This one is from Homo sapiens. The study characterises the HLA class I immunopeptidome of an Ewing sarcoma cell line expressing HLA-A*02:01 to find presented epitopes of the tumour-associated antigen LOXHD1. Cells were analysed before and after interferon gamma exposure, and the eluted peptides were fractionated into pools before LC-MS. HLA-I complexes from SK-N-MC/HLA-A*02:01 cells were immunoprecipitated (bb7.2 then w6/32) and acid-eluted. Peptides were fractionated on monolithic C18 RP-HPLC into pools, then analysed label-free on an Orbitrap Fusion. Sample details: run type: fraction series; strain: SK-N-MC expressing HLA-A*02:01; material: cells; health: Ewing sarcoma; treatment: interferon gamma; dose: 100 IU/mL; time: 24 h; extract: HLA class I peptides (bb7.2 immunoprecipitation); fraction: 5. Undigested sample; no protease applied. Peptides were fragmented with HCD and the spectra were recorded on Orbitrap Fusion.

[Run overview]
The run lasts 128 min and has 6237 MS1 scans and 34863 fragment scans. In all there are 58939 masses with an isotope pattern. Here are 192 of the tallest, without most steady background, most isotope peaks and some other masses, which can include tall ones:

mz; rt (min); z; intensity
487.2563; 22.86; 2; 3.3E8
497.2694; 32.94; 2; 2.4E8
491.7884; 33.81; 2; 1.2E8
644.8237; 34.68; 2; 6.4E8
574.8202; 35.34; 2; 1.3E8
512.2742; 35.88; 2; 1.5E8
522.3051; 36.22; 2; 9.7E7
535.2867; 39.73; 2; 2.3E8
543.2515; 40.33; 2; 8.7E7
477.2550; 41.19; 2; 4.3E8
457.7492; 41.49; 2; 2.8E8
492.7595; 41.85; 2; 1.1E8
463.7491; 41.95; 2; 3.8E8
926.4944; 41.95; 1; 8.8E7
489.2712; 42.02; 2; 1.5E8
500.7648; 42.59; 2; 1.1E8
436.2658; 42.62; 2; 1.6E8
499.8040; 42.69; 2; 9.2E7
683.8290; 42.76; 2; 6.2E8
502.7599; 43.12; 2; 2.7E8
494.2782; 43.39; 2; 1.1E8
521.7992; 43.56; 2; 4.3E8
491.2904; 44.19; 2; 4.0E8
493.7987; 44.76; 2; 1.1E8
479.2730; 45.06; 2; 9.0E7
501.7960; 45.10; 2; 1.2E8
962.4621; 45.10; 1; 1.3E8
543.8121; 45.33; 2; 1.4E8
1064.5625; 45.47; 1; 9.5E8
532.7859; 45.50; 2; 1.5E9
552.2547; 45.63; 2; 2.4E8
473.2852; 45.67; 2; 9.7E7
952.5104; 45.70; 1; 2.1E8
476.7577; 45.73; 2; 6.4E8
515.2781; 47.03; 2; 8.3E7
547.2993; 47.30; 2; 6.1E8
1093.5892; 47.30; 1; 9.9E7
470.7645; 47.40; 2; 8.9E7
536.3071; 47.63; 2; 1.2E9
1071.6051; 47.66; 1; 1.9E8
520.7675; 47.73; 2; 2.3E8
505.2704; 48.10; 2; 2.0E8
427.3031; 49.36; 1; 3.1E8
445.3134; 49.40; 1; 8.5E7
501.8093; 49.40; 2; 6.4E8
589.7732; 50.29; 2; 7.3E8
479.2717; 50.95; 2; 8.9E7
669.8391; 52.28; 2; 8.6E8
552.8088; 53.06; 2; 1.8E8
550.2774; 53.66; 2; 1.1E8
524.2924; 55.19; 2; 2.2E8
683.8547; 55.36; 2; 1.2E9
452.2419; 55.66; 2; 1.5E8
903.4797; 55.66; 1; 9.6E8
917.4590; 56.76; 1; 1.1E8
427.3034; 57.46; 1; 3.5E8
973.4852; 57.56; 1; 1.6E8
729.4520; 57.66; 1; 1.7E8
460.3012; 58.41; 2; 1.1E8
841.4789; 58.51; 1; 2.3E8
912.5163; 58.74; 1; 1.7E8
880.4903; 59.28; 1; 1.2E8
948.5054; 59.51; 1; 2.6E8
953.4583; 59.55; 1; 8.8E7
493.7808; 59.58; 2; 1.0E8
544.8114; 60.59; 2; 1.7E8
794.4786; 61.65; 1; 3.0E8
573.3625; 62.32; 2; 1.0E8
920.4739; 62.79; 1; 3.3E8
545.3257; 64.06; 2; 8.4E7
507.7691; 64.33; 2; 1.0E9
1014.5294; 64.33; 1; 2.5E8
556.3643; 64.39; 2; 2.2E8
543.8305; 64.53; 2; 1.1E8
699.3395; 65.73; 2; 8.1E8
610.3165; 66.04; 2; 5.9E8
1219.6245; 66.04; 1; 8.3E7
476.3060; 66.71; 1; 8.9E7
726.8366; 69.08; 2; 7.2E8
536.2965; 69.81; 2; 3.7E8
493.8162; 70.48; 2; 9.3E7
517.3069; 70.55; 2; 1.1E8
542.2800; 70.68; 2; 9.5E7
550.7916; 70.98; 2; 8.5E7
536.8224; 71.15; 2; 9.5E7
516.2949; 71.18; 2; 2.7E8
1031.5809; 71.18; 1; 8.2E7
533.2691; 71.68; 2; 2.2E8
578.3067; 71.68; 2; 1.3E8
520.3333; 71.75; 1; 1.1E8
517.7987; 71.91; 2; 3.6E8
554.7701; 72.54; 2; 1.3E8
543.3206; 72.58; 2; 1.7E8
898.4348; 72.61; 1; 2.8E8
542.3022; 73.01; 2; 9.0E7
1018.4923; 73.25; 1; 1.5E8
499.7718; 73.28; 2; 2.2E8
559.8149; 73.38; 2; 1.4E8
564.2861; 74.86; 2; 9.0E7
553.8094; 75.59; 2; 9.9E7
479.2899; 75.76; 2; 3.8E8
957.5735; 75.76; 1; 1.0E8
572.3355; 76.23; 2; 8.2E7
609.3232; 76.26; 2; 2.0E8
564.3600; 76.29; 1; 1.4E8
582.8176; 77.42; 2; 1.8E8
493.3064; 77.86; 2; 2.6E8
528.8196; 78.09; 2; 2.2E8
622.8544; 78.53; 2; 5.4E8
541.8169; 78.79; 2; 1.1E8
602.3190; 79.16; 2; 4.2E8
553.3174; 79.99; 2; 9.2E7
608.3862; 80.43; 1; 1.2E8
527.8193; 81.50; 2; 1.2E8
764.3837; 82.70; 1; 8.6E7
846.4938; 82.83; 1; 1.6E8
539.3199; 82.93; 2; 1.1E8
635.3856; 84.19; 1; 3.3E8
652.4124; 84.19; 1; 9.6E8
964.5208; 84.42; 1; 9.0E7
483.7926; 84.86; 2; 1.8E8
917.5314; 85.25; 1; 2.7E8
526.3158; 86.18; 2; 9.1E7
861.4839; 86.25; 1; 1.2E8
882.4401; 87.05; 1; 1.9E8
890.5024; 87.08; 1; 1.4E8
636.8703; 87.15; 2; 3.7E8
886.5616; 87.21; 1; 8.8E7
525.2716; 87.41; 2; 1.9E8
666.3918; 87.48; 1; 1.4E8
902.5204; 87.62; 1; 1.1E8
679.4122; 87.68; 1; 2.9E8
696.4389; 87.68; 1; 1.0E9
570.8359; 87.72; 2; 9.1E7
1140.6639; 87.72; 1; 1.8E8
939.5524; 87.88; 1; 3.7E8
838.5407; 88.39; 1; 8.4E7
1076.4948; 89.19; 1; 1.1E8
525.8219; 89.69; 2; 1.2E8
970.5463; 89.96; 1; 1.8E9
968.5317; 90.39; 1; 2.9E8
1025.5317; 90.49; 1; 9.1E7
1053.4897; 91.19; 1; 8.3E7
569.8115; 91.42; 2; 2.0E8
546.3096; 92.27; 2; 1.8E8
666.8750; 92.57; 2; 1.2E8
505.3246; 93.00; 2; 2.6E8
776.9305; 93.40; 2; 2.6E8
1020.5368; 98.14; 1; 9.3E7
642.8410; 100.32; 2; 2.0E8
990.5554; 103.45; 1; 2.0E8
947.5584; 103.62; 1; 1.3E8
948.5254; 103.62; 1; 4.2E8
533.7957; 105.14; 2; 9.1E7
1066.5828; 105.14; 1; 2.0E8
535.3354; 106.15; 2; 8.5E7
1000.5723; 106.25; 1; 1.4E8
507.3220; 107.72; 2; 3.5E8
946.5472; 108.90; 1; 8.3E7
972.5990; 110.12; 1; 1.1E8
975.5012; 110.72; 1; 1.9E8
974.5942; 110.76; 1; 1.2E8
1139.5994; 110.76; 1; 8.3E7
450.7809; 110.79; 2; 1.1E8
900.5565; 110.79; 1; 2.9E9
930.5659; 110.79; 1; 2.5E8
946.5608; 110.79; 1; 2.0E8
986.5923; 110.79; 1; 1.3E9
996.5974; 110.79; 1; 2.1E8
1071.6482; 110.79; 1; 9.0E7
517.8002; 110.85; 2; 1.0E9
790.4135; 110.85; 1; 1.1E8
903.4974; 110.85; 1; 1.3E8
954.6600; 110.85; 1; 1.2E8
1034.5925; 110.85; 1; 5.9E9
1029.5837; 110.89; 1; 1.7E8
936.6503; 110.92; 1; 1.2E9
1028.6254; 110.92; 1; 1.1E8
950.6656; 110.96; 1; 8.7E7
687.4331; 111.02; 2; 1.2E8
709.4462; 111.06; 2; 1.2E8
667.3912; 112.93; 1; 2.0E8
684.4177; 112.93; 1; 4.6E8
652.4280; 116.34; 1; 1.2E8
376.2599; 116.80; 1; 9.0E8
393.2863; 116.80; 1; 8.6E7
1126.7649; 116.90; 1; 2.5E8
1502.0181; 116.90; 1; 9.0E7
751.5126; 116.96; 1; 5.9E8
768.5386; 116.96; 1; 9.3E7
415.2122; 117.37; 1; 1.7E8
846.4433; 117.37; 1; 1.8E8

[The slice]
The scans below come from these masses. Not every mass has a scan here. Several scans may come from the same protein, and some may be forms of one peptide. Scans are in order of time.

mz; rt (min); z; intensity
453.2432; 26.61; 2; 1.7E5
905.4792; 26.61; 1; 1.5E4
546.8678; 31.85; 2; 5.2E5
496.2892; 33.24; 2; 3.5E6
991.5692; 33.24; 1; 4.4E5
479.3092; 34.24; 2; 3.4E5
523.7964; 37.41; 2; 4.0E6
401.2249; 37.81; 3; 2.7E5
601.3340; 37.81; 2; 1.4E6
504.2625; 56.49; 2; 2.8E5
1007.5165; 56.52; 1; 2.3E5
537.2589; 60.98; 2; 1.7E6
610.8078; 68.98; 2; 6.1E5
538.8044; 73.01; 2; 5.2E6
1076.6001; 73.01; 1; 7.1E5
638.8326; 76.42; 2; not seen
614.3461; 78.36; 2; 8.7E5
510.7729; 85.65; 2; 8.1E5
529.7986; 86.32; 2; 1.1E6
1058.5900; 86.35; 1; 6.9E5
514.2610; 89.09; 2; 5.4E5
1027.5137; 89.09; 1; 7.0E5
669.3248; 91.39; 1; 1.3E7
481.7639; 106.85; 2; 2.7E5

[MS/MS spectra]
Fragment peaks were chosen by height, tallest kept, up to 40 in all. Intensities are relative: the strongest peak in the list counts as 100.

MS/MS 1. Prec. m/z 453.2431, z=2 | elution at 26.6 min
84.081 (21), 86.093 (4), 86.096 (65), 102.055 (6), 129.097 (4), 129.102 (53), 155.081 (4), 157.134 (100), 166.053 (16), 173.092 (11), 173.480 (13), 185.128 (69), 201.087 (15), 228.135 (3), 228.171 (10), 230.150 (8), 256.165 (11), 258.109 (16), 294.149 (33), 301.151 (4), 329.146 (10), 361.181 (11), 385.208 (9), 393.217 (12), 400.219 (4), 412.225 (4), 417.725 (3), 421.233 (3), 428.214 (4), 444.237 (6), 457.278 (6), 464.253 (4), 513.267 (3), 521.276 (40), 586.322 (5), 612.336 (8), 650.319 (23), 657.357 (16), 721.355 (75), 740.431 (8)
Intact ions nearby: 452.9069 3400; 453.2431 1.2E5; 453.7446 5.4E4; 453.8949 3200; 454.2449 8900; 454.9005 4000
Candidate: ALAEGAVKM(ox)
Confidence in the match: 99%
Next best: nothing close
From: Pyrroline-5-carboxylate reductase 3 (PYCR3, Q53H96)
What each peak is: 157.134 is a2 | 721.355 is y7 | 185.128 is b2 | 86.096 is imm(L/I) | 521.276 is y5 | 294.149 is y2 | 650.319 is y6 | 84.081 is imm(K-NH3) | 258.109 is internal-AEG | 657.357 is y7-CH4SO | 166.053 is y1 | 201.087 is internal-AE | 393.217 is y3 | 256.165 is b3 | 173.092 is internal-AE-CO | 361.181 is y7²⁺ | 228.171 is a3 | 329.146 is internal-AEGA | 385.208 is b4 | 230.150 is y2-CH4SO | 612.336 is b7 | 740.431 is b8 | 444.237 is parent-H2O²⁺ | 457.278 is y5-CH4SO | 102.055 is imm(E) | 586.322 is y6-CH4SO | 464.253 is y4 | 228.135 is internal-GAV | 417.725 is y8²⁺ | 513.267 is b6

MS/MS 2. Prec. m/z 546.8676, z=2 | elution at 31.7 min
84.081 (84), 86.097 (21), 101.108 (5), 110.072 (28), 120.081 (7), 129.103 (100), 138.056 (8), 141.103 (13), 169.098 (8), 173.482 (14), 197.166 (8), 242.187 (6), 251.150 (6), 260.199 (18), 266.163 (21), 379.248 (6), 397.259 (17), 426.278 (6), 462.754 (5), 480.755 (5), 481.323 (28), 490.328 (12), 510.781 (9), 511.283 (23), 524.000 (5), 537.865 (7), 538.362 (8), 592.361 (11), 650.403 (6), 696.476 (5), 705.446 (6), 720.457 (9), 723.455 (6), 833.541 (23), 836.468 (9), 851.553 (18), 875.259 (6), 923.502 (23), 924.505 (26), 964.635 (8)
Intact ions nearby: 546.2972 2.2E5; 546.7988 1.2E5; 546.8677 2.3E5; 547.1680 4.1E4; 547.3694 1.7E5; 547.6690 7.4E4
Candidate: KLKNVIHKI
Confidence in the match: 99%
Next best: nothing close
From: Eukaryotic translation initiation factor 3 subunit B (EIF3B, P55884)
What each peak is: 84.081 is imm(K-NH3) | 481.323 is b8²⁺ | 110.072 is imm(H) | 833.541 is b7 | 86.097 is imm(L/I) | 260.199 is y2 | 851.553 is y7 | 397.259 is y3 | 964.635 is y8 | 538.362 is parent-NH3²⁺ | 537.865 is parent-H2O²⁺ | 379.248 is y3-H2O | 426.278 is y7²⁺ | 242.187 is b2 | 723.455 is y6 | 101.108 is a1 | 696.476 is b6

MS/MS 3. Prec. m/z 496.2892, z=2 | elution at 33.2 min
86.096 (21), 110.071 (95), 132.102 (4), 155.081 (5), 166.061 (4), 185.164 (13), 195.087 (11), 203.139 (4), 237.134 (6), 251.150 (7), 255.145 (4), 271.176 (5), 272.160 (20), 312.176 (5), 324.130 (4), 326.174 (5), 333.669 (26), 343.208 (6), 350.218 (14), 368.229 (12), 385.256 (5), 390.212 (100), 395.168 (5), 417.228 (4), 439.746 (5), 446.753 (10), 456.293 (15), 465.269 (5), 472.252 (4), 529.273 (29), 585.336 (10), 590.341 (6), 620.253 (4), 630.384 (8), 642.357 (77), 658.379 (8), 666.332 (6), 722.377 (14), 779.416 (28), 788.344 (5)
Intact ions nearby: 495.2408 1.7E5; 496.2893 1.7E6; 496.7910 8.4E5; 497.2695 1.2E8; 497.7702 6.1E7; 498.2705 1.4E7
Candidate: VLHGEAPRI
Confidence in the match: 99%
Next best: nothing close
From: Eukaryotic translation initiation factor 3 subunit B (EIF3B, P55884)
What each peak is: 390.212 is y7²⁺ | 110.071 is imm(H) | 642.357 is y6 | 779.416 is y7 | 86.096 is imm(L/I) | 456.293 is y4 | 350.218 is b3 | 185.164 is a2 | 368.229 is y3-NH3 | 195.087 is internal-HG | 446.753 is y8²⁺ | 585.336 is y5 | 251.150 is internal-LH | 385.256 is y3 | 395.168 is internal-HGEA | 271.176 is y2-NH3 | 132.102 is y1 | 324.130 is internal-HGE

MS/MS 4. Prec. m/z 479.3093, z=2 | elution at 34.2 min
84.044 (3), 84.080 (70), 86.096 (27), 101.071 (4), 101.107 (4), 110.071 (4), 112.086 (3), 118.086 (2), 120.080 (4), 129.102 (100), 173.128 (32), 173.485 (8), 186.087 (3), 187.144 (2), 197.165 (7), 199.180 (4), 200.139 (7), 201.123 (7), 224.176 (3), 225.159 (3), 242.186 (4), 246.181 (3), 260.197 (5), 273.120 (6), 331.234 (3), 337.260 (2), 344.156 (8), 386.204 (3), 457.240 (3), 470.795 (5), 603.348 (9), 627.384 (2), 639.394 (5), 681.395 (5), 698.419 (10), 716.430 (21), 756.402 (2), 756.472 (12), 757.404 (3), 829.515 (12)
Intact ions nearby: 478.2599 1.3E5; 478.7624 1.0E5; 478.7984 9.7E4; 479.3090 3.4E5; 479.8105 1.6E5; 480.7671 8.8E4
Candidate: KLISGQAKL
Confidence in the match: 99%
Next best: nothing close
From: PCNA-interacting partner (PARPBP, Q9NWS1)
What each peak is: 84.080 is imm(K-NH3) | 86.096 is imm(L/I) | 716.430 is y7 | 829.515 is y8 | 698.419 is b7 | 603.348 is y6 | 344.156 is internal-SGQA | 273.120 is internal-SGQ | 470.795 is parent-NH3²⁺ | 260.197 is y2 | 681.395 is b7-NH3 | 242.186 is b2 | 101.107 is a1 | 101.071 is imm(Q) | 386.204 is internal-ISGQ | 84.044 is imm(Q-NH3) | 331.234 is y3 | 224.176 is b2-H2O | 225.159 is b2-NH3 | 337.260 is b3-H2O | 627.384 is b6

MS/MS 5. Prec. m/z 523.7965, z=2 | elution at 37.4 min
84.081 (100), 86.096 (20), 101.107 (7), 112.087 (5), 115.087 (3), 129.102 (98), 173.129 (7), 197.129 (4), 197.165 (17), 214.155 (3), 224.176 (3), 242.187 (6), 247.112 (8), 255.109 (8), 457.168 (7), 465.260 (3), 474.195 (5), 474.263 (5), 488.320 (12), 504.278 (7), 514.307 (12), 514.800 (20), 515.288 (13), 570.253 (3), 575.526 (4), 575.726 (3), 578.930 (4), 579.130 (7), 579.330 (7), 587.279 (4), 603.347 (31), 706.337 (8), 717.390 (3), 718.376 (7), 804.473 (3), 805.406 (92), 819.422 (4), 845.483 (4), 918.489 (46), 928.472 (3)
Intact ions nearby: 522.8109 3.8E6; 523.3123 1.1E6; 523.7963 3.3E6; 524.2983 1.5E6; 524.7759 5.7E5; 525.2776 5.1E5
Candidate: KISDDRLTV
Confidence in the match: 99%
Next best: nothing close
From: Set1/Ash2 histone methyltransferase complex subunit ASH2 (ASH2L, Q9UBL3)
What each peak is: 84.081 is imm(K-NH3) | 805.406 is y7 | 918.489 is y8 | 603.347 is y5 | 86.096 is imm(L/I) | 515.288 is parent-NH3²⁺ | 488.320 is y4 | 718.376 is y6 | 101.107 is a1 | 242.187 is b2 | 474.195 is internal-SDDR | 112.087 is imm(R-NH3) | 224.176 is b2-H2O | 465.260 is b8²⁺

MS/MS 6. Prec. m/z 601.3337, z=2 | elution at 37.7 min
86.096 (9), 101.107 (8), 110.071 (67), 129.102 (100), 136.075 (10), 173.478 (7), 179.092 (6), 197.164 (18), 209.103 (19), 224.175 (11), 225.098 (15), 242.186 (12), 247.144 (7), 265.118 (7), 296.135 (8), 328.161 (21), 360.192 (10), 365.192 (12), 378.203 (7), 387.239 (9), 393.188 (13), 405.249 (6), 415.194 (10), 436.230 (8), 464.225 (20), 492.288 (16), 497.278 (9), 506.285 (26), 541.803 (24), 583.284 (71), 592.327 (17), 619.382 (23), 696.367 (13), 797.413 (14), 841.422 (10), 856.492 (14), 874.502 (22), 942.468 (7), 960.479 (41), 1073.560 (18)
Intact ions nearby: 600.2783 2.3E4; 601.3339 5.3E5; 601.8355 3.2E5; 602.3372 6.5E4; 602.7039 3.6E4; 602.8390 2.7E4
Candidate: KLYTLPASHAT
Confidence in the match: 99%
Next best: nothing close
From: Tuberin (TSC2, P49815)
What each peak is: 583.284 is y6 | 110.071 is imm(H) | 960.479 is y9 | 506.285 is b9²⁺ | 541.803 is b10²⁺ | 619.382 is b5 | 874.502 is b8 | 328.161 is y3 | 464.225 is internal-PASHA | 209.103 is internal-HA | 1073.560 is y10 | 592.327 is parent-H2O²⁺ | 225.098 is internal-SH | 856.492 is b8-H2O | 797.413 is y8 | 696.367 is y7 | 393.188 is internal-PASH | 242.186 is b2 | 224.175 is b2-H2O | 415.194 is y4 | 136.075 is imm(Y) | 360.192 is internal-LYT-H2O | 497.278 is b9-H2O²⁺ | 387.239 is b3-H2O | 86.096 is imm(L/I) | 101.107 is a1 | 296.135 is internal-ASH | 942.468 is y9-H2O | 265.118 is internal-YT | 378.203 is internal-LYT | 405.249 is b3

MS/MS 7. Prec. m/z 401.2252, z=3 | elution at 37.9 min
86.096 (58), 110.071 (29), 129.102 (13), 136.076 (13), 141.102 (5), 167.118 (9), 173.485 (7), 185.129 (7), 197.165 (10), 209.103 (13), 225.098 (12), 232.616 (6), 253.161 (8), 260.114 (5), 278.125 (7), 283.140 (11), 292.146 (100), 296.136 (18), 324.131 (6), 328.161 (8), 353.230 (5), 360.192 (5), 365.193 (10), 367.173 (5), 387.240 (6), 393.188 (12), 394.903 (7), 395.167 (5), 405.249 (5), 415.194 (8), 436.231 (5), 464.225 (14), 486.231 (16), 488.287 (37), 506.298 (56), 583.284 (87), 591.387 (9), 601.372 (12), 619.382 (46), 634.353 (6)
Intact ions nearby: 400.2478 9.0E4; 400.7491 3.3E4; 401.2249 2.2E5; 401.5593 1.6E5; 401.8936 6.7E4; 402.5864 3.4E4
The same neutral mass as scan 6, at another charge and at about the same time. The peaks in common include scan 6's b3, b5, y3, y4 and y6.
Candidate: KLYTLPASHAT
Confidence in the match: 99%
Next best: nothing close
From: Tuberin (TSC2, P49815)
What each peak is: 292.146 is y6²⁺ | 583.284 is y6 | 86.096 is imm(L/I) | 506.298 is b4 | 619.382 is b5 | 488.287 is b4-H2O | 110.071 is imm(H) | 296.136 is internal-ASH | 486.231 is y5 | 464.225 is internal-PASHA | 209.103 is internal-HA | 136.076 is imm(Y) | 225.098 is internal-SH | 393.188 is internal-PASH | 601.372 is b5-H2O | 283.140 is y6-H2O²⁺ | 591.387 is a5 | 328.161 is y3 | 415.194 is y4 | 278.125 is internal-ASH-H2O | 387.240 is b3-H2O | 405.249 is b3 | 367.173 is internal-ASHA

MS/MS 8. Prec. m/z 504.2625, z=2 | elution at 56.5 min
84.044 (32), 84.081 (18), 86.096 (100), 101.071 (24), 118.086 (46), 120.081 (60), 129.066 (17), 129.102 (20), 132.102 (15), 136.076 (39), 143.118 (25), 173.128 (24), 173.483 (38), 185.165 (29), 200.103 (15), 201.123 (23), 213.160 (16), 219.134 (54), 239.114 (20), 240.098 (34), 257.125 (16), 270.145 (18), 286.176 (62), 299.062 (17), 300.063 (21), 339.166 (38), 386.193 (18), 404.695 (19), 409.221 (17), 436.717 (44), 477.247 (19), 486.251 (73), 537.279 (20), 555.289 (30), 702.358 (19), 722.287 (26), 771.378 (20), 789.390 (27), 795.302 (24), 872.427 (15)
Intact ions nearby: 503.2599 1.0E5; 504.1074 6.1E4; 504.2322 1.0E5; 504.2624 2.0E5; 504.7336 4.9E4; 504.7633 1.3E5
Candidate: QQVAQFSTV
Confidence in the match: 99%
Next best: nothing close
From: Gem-associated protein 2 (GEMIN2, O14893)
What each peak is: 120.081 is imm(F) | 219.134 is y2 | 118.086 is y1 | 339.166 is b3-NH3 | 240.098 is b2-NH3 | 84.044 is imm(Q-NH3) | 555.289 is b5 | 789.390 is b7 | 101.071 is a1 | 201.123 is y2-H2O | 239.114 is b2-H2O | 537.279 is b5-H2O | 771.378 is b7-H2O | 702.358 is b6 | 409.221 is b4-H2O | 257.125 is b2 | 872.427 is b8-H2O

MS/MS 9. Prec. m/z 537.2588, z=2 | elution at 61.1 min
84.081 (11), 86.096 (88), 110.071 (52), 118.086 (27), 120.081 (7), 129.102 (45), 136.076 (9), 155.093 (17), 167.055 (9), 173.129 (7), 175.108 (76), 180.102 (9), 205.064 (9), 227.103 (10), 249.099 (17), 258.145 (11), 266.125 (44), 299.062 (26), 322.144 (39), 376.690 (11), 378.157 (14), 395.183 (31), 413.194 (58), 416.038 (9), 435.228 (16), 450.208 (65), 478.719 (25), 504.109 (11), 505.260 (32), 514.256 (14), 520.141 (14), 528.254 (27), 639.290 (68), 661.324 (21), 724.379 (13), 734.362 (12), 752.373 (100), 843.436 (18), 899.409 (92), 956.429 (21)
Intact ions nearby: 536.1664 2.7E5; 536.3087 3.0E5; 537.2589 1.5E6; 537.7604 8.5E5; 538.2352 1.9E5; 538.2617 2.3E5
Candidate: HQFPELM(ox)GV
Confidence in the match: 99%
Next best: nothing close
From: Suppressor of tumorigenicity 7 protein (ST7, Q9NRC1)
What each peak is: 752.373 is b6 | 899.409 is b7 | 86.096 is imm(L/I) | 175.108 is y2 | 639.290 is b5 | 450.208 is b7²⁺ | 413.194 is b3 | 110.071 is imm(H) | 266.125 is b2 | 322.144 is y3 | 505.260 is parent-CH4SO²⁺ | 395.183 is b3-H2O | 528.254 is parent-H2O²⁺ | 118.086 is y1 | 478.719 is b8²⁺ | 661.324 is y6 | 956.429 is b8 | 249.099 is b2-NH3 | 435.228 is y4 | 724.379 is a6 | 734.362 is b6-H2O | 258.145 is y3-CH4SO | 376.690 is b6²⁺ | 227.103 is internal-PE | 205.064 is internal-M(ox)G | 120.081 is imm(F)

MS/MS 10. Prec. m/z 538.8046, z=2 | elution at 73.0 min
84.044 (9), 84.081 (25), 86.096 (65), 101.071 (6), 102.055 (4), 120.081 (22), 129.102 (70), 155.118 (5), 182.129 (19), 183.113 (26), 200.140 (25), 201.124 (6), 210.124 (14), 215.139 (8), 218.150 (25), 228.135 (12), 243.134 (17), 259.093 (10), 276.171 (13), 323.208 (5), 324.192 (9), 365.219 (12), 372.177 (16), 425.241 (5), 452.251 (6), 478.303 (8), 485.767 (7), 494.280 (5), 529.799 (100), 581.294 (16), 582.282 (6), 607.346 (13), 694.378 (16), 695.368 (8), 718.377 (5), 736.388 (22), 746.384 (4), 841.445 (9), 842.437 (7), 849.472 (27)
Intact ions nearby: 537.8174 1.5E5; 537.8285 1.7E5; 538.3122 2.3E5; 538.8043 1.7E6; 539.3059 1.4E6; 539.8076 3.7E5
Candidate: QVIEELFKA
Confidence in the match: 99%
Next best: nothing close
From: Asparaginyl-tRNA synthetase (NARS2, Q96I59)
What each peak is: 529.799 is parent-H2O²⁺ | 86.096 is imm(L/I) | 849.472 is y7 | 200.140 is a2 | 84.081 is imm(K-NH3) | 218.150 is y2 | 736.388 is y6 | 120.081 is imm(F) | 243.134 is internal-IE | 581.294 is b5-H2O | 694.378 is b6-H2O | 372.177 is internal-IEE | 210.124 is b2-H2O | 607.346 is y5 | 276.171 is internal-FK | 365.219 is y3 | 228.135 is b2 | 259.093 is internal-EE | 324.192 is b3-NH3 | 841.445 is b7-H2O | 84.044 is imm(E-H2O) | 215.139 is internal-IE-CO | 695.368 is b6-NH3 | 478.303 is y4 | 485.767 is b8-NH3²⁺ | 842.437 is b7-NH3 | 201.124 is y2-NH3 | 101.071 is a1 | 582.282 is b5-NH3 | 452.251 is b4-H2O | 425.241 is y7²⁺ | 494.280 is b8²⁺ | 718.377 is y6-H2O | 323.208 is b3-H2O | 102.055 is imm(E)

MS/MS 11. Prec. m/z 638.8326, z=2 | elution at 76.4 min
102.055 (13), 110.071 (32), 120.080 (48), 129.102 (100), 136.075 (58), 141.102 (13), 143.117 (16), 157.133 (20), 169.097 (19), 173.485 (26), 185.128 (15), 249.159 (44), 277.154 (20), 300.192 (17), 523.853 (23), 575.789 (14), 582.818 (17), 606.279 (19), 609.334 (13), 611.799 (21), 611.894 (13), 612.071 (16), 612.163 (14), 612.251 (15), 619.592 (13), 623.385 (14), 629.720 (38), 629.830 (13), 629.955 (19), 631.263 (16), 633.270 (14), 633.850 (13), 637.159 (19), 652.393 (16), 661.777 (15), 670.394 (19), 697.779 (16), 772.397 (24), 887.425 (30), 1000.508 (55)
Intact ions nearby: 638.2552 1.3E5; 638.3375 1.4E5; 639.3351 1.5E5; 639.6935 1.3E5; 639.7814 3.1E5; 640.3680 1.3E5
Candidate: YIIDYYGTRL
Confidence in the match: 90%
Next best: nothing close
From: TM2 domain-containing protein 1 (TM2D1, Q9BX74)
What each peak is: 136.075 is imm(Y) | 1000.508 is y8 | 249.159 is a2 | 887.425 is y7 | 772.397 is y6 | 277.154 is b2 | 629.830 is parent-H2O²⁺ | 609.334 is y5

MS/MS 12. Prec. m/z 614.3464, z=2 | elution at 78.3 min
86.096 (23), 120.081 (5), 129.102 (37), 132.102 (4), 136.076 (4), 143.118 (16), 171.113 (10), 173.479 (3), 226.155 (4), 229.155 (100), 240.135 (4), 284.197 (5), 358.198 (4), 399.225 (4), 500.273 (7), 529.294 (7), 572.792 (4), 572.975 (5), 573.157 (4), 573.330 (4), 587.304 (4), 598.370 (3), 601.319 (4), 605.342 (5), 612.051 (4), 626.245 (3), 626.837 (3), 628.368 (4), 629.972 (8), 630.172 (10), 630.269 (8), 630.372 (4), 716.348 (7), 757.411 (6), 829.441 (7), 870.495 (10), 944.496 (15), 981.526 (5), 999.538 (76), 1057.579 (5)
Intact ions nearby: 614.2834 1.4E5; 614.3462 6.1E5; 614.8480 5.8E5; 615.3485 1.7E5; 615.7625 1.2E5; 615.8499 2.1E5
Candidate: GLIDTKELEPL
Confidence in the match: 99%
Next best: nothing close
From: MOB kinase activator 3A (MOB3A, Q96BX8)
What each peak is: 229.155 is y2 | 999.538 is b9 | 86.096 is imm(L/I) | 143.118 is a2 | 944.496 is y8 | 870.495 is b8 | 171.113 is b2 | 529.294 is y9²⁺ | 500.273 is b5 | 757.411 is b7 | 605.342 is parent-H2O²⁺ | 1057.579 is y9 | 284.197 is b3 | 981.526 is b9-H2O | 358.198 is y3 | 628.368 is b6 | 132.102 is y1 | 399.225 is b4

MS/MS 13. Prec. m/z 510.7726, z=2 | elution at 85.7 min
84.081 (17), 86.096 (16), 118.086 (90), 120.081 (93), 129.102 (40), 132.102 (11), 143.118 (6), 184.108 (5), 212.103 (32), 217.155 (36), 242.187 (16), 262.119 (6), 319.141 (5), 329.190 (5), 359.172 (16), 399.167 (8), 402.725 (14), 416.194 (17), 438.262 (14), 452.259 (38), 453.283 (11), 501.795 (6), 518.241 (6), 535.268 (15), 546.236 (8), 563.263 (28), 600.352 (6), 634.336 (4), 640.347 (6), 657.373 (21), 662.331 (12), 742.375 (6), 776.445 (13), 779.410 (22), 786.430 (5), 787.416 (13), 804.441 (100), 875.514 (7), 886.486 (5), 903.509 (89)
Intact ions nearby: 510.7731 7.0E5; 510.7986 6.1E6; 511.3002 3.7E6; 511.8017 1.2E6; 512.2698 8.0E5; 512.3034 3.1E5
Candidate: AVQELNSFL
Confidence in the match: 75%
Next best: LQTPTNSFI, probability 10%
From: E3 ubiquitin-protein ligase BRE1A (RNF20, Q5VTR2), if the peptide is right
What each peak is for the leading candidate: 120.081 is imm(F) | 86.096 is imm(L/I) | 132.102 is y1 | 143.118 is a2 | 742.375 is b7

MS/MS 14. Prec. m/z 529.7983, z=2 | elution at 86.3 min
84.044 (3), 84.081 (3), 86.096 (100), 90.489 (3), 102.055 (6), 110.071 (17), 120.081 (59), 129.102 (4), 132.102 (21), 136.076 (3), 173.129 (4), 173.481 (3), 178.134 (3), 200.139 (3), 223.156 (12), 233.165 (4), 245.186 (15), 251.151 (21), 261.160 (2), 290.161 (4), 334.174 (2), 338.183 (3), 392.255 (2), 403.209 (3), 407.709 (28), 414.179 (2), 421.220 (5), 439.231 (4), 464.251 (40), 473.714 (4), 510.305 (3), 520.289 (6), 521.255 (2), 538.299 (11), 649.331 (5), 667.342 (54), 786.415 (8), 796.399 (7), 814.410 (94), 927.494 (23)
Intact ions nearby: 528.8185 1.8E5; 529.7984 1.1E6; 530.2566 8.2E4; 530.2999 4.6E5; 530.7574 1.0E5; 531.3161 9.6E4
Candidate: HLSTVEFLL
Confidence in the match: 99%
Next best: nothing close
From: Protein TANC1 (TANC1, Q9C0D5)
What each peak is: 86.096 is imm(L/I) | 814.410 is b7 | 120.081 is imm(F) | 667.342 is b6 | 464.251 is b8²⁺ | 407.709 is b7²⁺ | 927.494 is b8 | 251.151 is b2 | 132.102 is y1 | 110.071 is imm(H) | 245.186 is y2 | 223.156 is a2 | 538.299 is b5 | 786.415 is a7 | 796.399 is b7-H2O | 102.055 is imm(E) | 520.289 is b5-H2O | 649.331 is b6-H2O | 421.220 is b4-H2O | 439.231 is b4 | 233.165 is internal-FL-CO | 84.044 is imm(E-H2O) | 338.183 is b3 | 510.305 is a5 | 261.160 is internal-FL | 334.174 is b6²⁺ | 392.255 is y3

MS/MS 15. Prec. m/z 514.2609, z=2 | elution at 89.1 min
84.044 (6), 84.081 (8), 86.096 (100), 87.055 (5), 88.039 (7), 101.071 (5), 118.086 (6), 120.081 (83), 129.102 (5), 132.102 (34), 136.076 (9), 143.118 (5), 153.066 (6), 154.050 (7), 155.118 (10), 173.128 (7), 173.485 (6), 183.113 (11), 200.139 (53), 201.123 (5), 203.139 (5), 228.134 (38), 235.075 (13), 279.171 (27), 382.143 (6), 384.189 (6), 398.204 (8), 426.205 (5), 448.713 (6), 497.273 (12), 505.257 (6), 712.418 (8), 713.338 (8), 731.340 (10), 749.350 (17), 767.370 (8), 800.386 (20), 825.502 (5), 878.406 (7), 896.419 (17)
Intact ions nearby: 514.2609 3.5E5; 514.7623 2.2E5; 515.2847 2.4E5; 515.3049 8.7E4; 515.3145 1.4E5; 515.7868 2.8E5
Candidate: NLSTVSM(ox)FL
Confidence in the match: 99%
Next best: nothing close
From: Suppressor of tumorigenicity 7 protein (ST7, Q9NRC1)
What each peak is: 86.096 is imm(L/I) | 120.081 is imm(F) | 200.139 is a2 | 228.134 is b2 | 132.102 is y1 | 279.171 is y2 | 800.386 is y7 | 896.419 is b8 | 749.350 is b7 | 235.075 is internal-SM(ox) | 497.273 is b5-H2O | 183.113 is internal-LS-H2O | 731.340 is b7-H2O | 398.204 is b4-H2O | 173.128 is internal-LS-CO | 878.406 is b8-H2O | 505.257 is parent-H2O²⁺ | 382.143 is internal-SM(ox)F | 87.055 is a1 | 201.123 is internal-LS | 426.205 is y3

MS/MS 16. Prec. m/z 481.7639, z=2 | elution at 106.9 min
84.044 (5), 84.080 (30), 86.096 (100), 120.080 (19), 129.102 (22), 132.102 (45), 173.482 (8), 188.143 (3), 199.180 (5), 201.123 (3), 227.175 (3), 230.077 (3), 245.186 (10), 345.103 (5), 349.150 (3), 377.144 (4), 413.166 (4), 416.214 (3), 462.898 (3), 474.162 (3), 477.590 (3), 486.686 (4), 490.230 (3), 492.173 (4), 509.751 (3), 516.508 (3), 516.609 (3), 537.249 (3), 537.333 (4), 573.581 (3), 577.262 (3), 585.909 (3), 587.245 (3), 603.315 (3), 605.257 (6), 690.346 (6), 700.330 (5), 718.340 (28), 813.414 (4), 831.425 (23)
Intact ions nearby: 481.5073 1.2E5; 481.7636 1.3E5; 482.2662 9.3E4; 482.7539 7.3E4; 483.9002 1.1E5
Candidate: unassigned

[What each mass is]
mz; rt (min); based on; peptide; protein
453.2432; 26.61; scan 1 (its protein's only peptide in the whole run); ALAEGAVKM(ox); PYCR3 (rests on one peptide)
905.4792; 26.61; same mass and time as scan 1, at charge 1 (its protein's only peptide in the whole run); ALAEGAVKM(ox); PYCR3 (rests on one peptide)
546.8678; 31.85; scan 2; KLKNVIHKI; EIF3B
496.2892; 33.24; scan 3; VLHGEAPRI; EIF3B
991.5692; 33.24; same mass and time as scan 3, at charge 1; VLHGEAPRI; EIF3B
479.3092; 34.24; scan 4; KLISGQAKL; PARPBP
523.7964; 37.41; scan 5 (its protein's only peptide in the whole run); KISDDRLTV; ASH2L (rests on one peptide)
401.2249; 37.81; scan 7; KLYTLPASHAT; TSC2
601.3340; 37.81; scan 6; KLYTLPASHAT; TSC2
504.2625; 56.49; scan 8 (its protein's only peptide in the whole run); QQVAQFSTV; GEMIN2 (rests on one peptide)
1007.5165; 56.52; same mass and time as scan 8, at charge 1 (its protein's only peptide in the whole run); QQVAQFSTV; GEMIN2 (rests on one peptide)
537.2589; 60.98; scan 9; HQFPELM(ox)GV; ST7
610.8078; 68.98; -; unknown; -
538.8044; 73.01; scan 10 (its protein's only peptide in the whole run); QVIEELFKA; NARS2 (rests on one peptide)
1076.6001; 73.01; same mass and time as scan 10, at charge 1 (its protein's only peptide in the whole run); QVIEELFKA; NARS2 (rests on one peptide)
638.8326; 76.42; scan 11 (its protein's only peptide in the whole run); YIIDYYGTRL; TM2D1 (rests on one peptide)
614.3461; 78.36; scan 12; GLIDTKELEPL; MOB3A
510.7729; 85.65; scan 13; AVQELNSFL (uncertain); RNF20, if the peptide is right
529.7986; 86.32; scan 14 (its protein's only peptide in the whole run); HLSTVEFLL; TANC1 (rests on one peptide)
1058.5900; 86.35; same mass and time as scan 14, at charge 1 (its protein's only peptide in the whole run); HLSTVEFLL; TANC1 (rests on one peptide)
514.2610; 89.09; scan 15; NLSTVSM(ox)FL; ST7
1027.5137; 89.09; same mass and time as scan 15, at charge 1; NLSTVSM(ox)FL; ST7
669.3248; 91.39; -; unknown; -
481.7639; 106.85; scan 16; unknown; -

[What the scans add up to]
- Scans 2 and 3: 2 peptides of Eukaryotic translation initiation factor 3 subunit B (EIF3B, P55884). These scans cover residues 202-210 and 579-587 of its 814 residues.
- Scans 9 and 15: 2 peptides of Suppressor of tumorigenicity 7 protein (ST7, Q9NRC1). These scans cover residues 47-55 and 534-542 of its 585 residues.